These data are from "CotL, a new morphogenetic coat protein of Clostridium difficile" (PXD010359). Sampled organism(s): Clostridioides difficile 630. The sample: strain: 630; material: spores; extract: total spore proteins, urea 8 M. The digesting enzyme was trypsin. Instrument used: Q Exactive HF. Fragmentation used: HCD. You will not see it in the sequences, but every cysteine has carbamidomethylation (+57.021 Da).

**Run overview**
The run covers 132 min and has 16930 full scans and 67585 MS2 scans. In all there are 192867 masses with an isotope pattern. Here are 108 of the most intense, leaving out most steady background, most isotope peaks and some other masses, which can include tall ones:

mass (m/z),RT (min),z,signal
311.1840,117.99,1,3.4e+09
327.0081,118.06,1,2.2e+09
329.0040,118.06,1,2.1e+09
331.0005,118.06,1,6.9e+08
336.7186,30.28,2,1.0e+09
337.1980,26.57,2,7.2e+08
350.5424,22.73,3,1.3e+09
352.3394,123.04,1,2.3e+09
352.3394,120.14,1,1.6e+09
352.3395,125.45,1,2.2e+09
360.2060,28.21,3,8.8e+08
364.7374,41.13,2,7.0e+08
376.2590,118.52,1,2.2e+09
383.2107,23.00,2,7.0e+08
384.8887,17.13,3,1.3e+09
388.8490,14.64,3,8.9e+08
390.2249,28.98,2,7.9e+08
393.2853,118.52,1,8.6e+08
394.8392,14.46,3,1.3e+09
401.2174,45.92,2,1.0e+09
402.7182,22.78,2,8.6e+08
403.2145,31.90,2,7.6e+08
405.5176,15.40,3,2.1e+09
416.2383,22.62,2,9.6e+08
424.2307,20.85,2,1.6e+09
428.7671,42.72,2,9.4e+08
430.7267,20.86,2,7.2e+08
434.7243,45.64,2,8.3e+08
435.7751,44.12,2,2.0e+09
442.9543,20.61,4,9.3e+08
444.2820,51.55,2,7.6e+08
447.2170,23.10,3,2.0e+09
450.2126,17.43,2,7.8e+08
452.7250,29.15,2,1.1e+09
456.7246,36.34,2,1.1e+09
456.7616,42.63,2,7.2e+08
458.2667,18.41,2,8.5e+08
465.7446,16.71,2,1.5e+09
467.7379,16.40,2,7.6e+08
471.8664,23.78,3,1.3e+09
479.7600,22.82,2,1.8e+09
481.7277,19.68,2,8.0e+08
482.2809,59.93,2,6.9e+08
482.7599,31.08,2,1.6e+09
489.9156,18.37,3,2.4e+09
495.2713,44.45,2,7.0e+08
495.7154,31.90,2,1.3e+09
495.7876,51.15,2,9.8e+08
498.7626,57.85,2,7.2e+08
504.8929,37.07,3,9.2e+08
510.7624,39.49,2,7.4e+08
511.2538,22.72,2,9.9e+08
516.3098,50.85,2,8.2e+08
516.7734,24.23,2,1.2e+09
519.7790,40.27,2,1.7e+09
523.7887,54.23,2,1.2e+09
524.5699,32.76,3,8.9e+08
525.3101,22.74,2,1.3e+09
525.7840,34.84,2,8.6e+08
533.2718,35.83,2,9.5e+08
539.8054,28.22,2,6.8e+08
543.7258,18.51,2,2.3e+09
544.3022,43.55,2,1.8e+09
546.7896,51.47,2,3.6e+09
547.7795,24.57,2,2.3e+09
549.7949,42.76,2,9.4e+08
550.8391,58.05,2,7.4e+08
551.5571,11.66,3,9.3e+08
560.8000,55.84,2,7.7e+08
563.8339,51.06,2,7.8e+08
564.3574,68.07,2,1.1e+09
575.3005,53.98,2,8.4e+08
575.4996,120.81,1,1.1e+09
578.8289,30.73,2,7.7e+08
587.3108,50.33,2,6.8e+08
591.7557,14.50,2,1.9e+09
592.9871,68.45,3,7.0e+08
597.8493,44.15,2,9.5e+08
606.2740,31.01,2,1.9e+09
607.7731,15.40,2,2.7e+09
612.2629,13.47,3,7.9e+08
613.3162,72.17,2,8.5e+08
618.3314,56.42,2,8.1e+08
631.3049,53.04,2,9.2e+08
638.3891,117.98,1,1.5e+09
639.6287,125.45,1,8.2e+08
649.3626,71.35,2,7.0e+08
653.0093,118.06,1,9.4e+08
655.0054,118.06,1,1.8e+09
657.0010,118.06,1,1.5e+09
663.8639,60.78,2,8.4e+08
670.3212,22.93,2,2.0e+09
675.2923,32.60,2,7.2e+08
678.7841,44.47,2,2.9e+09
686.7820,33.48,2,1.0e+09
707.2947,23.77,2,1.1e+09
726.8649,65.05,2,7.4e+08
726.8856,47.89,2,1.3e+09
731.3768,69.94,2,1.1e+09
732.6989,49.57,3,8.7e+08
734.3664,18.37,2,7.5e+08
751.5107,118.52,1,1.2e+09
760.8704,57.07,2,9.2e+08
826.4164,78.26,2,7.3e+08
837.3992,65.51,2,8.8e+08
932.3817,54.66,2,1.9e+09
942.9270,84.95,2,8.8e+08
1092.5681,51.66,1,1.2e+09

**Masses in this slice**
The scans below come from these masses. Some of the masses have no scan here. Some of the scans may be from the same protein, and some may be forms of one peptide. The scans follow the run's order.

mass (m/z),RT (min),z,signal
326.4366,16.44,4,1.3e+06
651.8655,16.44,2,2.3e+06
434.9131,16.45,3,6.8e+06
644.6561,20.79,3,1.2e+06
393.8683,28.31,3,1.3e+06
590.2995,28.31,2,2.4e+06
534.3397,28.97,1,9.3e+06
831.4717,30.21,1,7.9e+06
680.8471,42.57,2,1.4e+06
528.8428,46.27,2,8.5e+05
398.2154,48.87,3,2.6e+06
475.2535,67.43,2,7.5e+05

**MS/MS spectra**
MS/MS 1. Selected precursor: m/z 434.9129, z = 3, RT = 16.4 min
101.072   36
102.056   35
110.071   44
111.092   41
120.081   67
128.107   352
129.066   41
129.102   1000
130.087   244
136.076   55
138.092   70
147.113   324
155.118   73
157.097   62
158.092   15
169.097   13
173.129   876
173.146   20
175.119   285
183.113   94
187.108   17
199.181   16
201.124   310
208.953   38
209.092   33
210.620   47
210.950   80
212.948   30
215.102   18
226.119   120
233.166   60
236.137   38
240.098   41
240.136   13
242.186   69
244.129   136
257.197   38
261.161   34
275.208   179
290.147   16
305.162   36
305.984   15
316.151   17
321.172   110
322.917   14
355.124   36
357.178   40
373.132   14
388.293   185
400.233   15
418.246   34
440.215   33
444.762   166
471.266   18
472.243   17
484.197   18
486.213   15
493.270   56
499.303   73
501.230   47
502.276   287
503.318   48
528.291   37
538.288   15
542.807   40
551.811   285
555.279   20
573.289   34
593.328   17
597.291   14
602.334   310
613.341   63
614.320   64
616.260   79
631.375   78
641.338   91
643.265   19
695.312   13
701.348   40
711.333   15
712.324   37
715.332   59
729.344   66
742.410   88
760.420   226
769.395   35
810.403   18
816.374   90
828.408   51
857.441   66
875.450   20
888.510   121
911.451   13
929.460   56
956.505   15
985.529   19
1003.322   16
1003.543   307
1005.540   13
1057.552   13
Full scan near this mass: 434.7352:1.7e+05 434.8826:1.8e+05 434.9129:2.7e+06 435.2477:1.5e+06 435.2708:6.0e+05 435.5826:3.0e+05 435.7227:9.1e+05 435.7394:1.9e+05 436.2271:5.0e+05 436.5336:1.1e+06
Peak identities: 147.113: y1 +K, 275.208: y2 +K, 388.293: y3 +I, 503.318: y4 +D, 631.375: y5 +Q, 760.420: y6 +E, 888.510: y7 +K, 444.762: y7²⁺, 1003.543: y8 +D, 502.276: y8²⁺, 551.811: y9²⁺ +V, 602.334: y10²⁺ +T, 201.124: b2 +VT, 129.102: y1-H2O, 130.087: y1-NH3, 257.197: y2-H2O, 742.410: y6-H2O, 985.529: y8-H2O, 493.270: y8-H2O²⁺, 542.807: y9-H2O²⁺, 593.328: y10-H2O²⁺, 183.113: b2-H2O, 173.129: a2, 187.108: int VD-CO, 215.102: int VD, 242.186: int IK, 244.129: int DK, 316.151: int TVD, 357.178: int QDI, 472.243: int VDKE, 501.230: int DKEQ, 101.072: Q immonium, 102.056: E immonium
Ranking:
1. VTVDKEQDIKK: 99%
Protein: Dihydrolipoyl dehydrogenase (acoL, Q18CC1)

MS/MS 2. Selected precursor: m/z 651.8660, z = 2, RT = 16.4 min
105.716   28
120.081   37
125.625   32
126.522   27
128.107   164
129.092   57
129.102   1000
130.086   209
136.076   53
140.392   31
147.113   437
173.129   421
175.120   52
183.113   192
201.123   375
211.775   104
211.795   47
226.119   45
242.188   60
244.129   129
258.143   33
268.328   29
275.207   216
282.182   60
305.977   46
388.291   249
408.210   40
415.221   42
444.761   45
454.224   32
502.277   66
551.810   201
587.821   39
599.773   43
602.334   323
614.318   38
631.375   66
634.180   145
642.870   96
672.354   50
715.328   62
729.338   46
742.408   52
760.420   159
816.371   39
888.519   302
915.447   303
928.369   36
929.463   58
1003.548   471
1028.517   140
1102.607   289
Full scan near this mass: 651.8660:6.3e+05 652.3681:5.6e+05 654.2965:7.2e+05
The same neutral mass as scan 1, in a different charge state and at about the same time. Recurring here: that scan's y5, y6, y7, y7²⁺, y8, y8²⁺, y9²⁺ and y10²⁺.
Peak identities: 147.113: y1 +K, 275.207: y2 +K, 388.291: y3 +I, 631.375: y5 +QD, 760.420: y6 +E, 888.519: y7 +K, 444.761: y7²⁺, 1003.548: y8 +D, 502.277: y8²⁺, 1102.607: y9 +V, 551.810: y9²⁺, 602.334: y10²⁺ +T, 201.123: b2 +VT, 415.221: b4 +VD, 672.354: b6 +KE, 915.447: b8 +QD, 1028.517: b9 +I, 129.102: y1-H2O, 130.086: y1-NH3, 742.408: y6-H2O, 183.113: b2-H2O, 282.182: b3-H2O, 173.129: a2, 642.870: prec-H2O²⁺, 242.188: int IK, 244.129: int DK, 258.143: int KE
Ranking:
1. VTVDKEQDIKK: 99%
Protein: Dihydrolipoyl dehydrogenase (acoL, Q18CC1)

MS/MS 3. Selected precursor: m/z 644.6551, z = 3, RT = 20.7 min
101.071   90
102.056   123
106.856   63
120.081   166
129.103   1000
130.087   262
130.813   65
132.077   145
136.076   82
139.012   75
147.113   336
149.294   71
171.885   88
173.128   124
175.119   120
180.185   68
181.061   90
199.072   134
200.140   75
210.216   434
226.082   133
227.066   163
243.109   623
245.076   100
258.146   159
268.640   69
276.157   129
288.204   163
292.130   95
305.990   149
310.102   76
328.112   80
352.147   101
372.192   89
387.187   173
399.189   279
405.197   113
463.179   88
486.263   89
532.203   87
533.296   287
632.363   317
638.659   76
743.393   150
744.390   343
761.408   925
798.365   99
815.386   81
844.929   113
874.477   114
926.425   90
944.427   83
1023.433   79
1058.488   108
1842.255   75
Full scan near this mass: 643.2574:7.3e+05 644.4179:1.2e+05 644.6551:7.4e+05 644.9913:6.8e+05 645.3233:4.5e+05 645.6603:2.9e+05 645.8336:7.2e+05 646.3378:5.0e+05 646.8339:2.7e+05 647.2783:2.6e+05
Peak identities: 147.113: y1 +K, 276.157: y2 +E, 405.197: y3 +E, 533.296: y4 +K, 632.363: y5 +V, 761.408: y6 +E, 874.477: y7 +I, 744.390: y12²⁺, 245.076: b2 +ED, 944.427: b8, 1058.488: b9 +N, 129.103: y1-H2O, 130.087: y1-NH3, 258.146: y2-H2O, 387.187: y3-H2O, 743.393: y6-H2O, 486.263: y8-NH3²⁺, 227.066: b2-H2O, 328.112: b3-H2O, 798.365: b7-H2O, 926.425: b8-H2O, 102.056: a1, 638.659: prec-H2O³⁺, 243.109: int NQ, 101.071: Q immonium
Ranking:
1. EDTVKENQNIEVKEEK: 99%
Protein: Dihydrolipoyl dehydrogenase (acoL, Q18CC1)

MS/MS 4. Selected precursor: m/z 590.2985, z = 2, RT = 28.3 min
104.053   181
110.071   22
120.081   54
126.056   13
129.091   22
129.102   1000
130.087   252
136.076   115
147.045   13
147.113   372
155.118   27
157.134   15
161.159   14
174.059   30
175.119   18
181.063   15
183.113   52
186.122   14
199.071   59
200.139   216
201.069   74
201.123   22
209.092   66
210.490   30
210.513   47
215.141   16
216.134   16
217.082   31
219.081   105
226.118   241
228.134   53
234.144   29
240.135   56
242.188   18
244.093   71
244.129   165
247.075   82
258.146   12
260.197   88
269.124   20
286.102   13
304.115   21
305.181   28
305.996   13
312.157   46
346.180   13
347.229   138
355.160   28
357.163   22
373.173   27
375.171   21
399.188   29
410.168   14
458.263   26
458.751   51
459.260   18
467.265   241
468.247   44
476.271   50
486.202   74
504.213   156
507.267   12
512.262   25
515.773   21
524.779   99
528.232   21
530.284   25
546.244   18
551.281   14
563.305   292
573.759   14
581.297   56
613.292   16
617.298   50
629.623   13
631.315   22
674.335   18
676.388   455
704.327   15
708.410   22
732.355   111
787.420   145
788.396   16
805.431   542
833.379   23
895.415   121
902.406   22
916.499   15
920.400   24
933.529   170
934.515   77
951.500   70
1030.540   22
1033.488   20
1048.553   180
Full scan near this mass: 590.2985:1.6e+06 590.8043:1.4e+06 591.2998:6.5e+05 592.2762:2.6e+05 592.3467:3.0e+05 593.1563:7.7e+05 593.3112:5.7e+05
Peak identities: 147.113: y1 +K, 260.197: y2 +L, 347.229: y3 +S, 476.271: y4 +E, 563.305: y5 +S, 676.388: y6 +L, 805.431: y7 +E, 933.529: y8 +K, 467.265: y8²⁺, 1048.553: y9 +D, 524.779: y9²⁺, 247.075: b2 +MD, 375.171: b3 +K, 504.213: b4 +E, 617.298: b5 +L, 704.327: b6 +S, 833.379: b7 +E, 920.400: b8 +S, 1033.488: b9 +L, 129.102: y1-H2O, 130.087: y1-NH3, 242.188: y2-H2O, 458.263: y4-H2O, 787.420: y7-H2O, 916.499: y8-NH3, 458.751: y8-NH3²⁺, 1030.540: y9-H2O, 515.773: y9-H2O²⁺, 357.163: b3-H2O, 486.202: b4-H2O, 219.081: a2, 581.297: prec-H2O²⁺, 183.113: int LS-H2O, 199.071: int SE-H2O, 201.123: int LS, 216.134: int DK-CO, 217.082: int SE, 240.135: int KE-H2O, 244.129: int DK, 258.146: int KE, 286.102: int SES-H2O, 304.115: int SES, 355.160: int DKE-H2O, 373.173: int DKE, 104.053: M immonium
Ranking:
1. MDKELSESLK: 99%
Protein: Dihydrolipoyl dehydrogenase (acoL, Q18CC1)

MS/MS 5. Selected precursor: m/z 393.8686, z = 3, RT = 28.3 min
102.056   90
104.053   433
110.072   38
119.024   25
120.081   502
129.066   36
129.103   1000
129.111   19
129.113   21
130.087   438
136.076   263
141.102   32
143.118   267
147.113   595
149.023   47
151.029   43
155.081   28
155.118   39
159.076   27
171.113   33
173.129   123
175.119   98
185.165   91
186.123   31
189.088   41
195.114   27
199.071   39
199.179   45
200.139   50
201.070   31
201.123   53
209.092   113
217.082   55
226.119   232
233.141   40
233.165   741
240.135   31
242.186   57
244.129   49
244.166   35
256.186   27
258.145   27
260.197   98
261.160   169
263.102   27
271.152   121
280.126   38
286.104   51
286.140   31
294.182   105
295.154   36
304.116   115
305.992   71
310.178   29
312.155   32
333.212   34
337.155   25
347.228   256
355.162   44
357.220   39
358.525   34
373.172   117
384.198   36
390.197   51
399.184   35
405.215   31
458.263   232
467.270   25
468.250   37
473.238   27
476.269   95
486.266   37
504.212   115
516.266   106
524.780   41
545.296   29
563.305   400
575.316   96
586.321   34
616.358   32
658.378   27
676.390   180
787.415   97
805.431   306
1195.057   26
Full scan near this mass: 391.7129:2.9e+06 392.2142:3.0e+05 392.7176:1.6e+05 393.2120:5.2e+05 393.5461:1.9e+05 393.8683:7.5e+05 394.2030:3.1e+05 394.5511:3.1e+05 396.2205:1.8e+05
Same neutral mass as scan 4, at another charge and at about the same time. Recurring here: scan 4's y2, y3, y4, y5, y6, y7, y8²⁺ and y9²⁺.
Peak identities: 147.113: y1 +K, 260.197: y2 +L, 347.228: y3 +S, 476.269: y4 +E, 563.305: y5 +S, 676.390: y6 +L, 805.431: y7 +E, 467.270: y8²⁺ +K, 524.780: y9²⁺ +D, 504.212: b4, 129.103: y1-H2O, 130.087: y1-NH3, 242.186: y2-H2O, 458.263: y4-H2O, 545.296: y5-H2O, 658.378: y6-H2O, 787.415: y7-H2O, 516.266: y9-NH3²⁺, 286.104: int SES-H2O, 304.116: int SES, 355.162: int DKE-H2O, 373.172: int DKE, 102.056: E immonium, 104.053: M immonium
Ranking:
1. MDKELSESLK: 99%
Protein: Dihydrolipoyl dehydrogenase (acoL, Q18CC1)

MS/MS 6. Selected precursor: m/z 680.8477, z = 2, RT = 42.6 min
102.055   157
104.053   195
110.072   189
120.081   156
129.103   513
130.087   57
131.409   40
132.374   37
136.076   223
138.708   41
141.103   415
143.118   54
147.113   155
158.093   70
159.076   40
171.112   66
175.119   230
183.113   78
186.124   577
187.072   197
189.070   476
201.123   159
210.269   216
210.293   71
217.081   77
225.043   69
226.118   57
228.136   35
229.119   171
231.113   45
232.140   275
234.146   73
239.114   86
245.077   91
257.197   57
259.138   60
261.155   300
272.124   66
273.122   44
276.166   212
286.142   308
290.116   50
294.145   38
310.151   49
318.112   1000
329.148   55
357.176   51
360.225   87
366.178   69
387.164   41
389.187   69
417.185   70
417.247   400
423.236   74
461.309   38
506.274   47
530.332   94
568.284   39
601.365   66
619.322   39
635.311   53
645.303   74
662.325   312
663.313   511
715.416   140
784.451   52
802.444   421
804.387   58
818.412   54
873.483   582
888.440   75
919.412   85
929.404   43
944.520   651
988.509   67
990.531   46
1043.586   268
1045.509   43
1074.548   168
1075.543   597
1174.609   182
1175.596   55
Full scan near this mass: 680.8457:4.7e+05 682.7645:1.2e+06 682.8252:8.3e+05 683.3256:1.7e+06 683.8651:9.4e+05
Peak identities: 147.113: y1 +K, 261.155: y2 +N, 360.225: y3 +V, 417.247: y4 +G, 530.332: y5 +L, 601.365: y6 +A, 715.416: y7 +N, 802.444: y8 +S, 873.483: y9 +A, 944.520: y10 +A, 1043.586: y11 +V, 189.070: b2 +MG, 318.112: b3 +E, 417.185: b4 +V, 129.103: y1-H2O, 130.087: y1-NH3, 290.116: a3, 389.187: a4, 273.122: int ASN, 286.142: int GEV, 357.176: int GEVA, 102.055: E immonium, 104.053: M immonium
Ranking:
1. MGEVAASNALGVNK: 99%
Protein: Dihydrolipoyl dehydrogenase (acoL, Q18CC1)

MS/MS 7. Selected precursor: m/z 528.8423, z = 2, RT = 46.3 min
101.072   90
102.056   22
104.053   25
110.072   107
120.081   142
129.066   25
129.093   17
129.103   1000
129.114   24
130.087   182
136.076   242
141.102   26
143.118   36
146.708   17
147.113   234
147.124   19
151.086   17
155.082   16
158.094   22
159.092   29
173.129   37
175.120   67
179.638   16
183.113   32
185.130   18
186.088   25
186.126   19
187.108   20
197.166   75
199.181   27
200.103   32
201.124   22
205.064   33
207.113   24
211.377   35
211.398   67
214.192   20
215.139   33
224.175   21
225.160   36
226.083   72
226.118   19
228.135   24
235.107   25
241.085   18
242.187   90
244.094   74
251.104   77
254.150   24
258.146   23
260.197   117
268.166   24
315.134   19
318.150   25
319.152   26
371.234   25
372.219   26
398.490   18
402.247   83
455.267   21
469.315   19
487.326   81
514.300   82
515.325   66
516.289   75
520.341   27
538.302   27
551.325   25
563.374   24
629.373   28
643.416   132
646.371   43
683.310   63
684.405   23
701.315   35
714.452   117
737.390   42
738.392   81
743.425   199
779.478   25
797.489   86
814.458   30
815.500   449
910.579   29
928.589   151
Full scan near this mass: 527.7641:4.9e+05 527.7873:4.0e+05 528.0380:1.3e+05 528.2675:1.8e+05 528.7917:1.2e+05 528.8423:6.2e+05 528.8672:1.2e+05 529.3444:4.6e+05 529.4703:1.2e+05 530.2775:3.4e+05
Peak identities: 147.113: y1 +K, 260.197: y2 +L, 487.326: y5 +GGL, 643.416: y7 +GV, 714.452: y8 +A, 815.500: y9 +T, 928.589: y10 +L, 242.187: b2 +KL, 684.405: b8, 797.489: b9 +L, 910.579: b10 +L, 129.103: y1-H2O, 130.087: y1-NH3, 224.175: b2-H2O, 225.160: b2-NH3, 779.478: b9-H2O, 214.192: a2, 228.135: int AGV
Ranking:
1. KLTAGVGGLLK: 99%
Protein: Dihydrolipoyl dehydrogenase (acoL, Q18CC1)
Further peaks fit a co-eluting peptide: ENAPMIIGGR, 2+, precursor 529.28. Ions: 175.120: y1, 244.094: b2, 402.247: y4, 646.371: y6, 743.425: y7, 814.458: y8

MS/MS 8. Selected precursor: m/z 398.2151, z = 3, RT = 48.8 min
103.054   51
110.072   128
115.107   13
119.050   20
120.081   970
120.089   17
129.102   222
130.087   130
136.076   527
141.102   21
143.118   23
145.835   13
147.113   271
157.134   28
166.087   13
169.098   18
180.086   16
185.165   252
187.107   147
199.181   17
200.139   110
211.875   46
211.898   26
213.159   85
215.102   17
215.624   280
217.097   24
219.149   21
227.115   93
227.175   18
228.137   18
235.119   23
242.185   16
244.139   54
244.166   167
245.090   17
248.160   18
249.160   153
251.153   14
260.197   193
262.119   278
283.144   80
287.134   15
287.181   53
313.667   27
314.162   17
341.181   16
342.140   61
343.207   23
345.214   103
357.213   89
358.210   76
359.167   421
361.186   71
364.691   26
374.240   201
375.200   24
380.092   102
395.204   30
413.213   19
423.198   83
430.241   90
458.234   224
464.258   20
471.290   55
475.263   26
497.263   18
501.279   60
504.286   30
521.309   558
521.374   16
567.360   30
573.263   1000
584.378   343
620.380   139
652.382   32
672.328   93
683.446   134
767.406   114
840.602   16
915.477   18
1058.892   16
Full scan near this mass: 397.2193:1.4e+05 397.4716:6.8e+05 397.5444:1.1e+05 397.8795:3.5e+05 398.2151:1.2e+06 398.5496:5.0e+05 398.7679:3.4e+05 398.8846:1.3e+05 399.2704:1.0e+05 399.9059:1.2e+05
Peak identities: 147.113: y1 +K, 260.197: y2 +L, 374.240: y3 +N, 521.309: y4 +F, 620.380: y5 +V, 475.263: y8²⁺ +DVD, 244.139: b2 +SR, 359.167: b3 +D, 180.086: b3²⁺, 458.234: b4 +V, 573.263: b5 +D, 287.134: b5²⁺, 672.328: b6 +V, 129.102: y1-H2O, 130.087: y1-NH3, 242.185: y2-H2O, 357.213: y3-NH3, 504.286: y4-NH3, 227.115: b2-NH3, 342.140: b3-NH3, 430.241: a4, 187.107: int DV-CO, 215.102: int DV, 262.119: int FN, 361.186: int VFN, 375.200: int FNL, 120.081: F immonium
Ranking:
1. SRDVDVFNLK: 99%
Protein: Dihydrolipoyl dehydrogenase (acoL, Q18CC1)
Further peaks fit a co-eluting peptide: IVLLNPK, 2+, precursor 398.77. Ions: 213.159: b2, 244.166: y2, 358.210: y3, 471.290: y4, 584.378: y5, 683.446: y6

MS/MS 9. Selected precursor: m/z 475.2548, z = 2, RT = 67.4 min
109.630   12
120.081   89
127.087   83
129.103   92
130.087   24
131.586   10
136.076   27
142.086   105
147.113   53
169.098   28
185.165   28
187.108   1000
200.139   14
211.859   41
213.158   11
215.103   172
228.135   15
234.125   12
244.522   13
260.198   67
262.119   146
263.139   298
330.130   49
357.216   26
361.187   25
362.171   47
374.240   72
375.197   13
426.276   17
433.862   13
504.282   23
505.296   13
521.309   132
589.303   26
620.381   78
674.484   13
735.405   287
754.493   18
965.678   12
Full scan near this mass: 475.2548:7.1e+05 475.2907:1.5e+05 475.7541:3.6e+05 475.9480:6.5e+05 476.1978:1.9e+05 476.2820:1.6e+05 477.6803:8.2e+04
Compared with scan 8, the neutral mass is about 243.13 Da lighter. Shared peaks include that scan's y1, y2, y3, y4 and y5. Shifted by that mass: scan 8's b4 to 215.103 (b2 here), b5 to 330.130 (b3 here).
Peak identities: 147.113: y1 +K, 260.198: y2 +L, 374.240: y3 +N, 521.309: y4 +F, 620.381: y5 +V, 735.405: y6 +D, 215.103: b2 +DV, 330.130: b3 +D, 129.103: y1-H2O, 130.087: y1-NH3, 357.216: y3-NH3, 504.282: y4-NH3, 187.108: a2, 200.139: int NL-CO, 228.135: int NL, 234.125: int FN-CO, 262.119: int FN, 361.187: int VFN, 362.171: int DVF, 120.081: F immonium
Ranking:
1. DVDVFNLK: 99%
Protein: Dihydrolipoyl dehydrogenase (acoL, Q18CC1)

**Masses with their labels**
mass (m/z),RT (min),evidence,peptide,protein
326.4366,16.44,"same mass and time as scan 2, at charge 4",VTVDKEQDIKK,acoL
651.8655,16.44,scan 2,VTVDKEQDIKK,acoL
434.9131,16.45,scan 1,VTVDKEQDIKK,acoL
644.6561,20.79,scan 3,EDTVKENQNIEVKEEK,acoL
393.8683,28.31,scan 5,MDKELSESLK,acoL
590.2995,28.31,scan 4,MDKELSESLK,acoL
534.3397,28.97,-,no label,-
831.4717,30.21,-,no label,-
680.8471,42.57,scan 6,MGEVAASNALGVNK,acoL
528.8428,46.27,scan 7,KLTAGVGGLLK,acoL
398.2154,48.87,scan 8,SRDVDVFNLK,acoL
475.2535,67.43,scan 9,DVDVFNLK,acoL

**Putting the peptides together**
- Scans 1, 2, 3, 4, 5, 6, 7, 8 and 9: 7 peptides of Dihydrolipoyl dehydrogenase (acoL, Q18CC1). These scans cover residues 99-114, 192-202, 213-233, 328-337 and 435-448 of its 576 residues.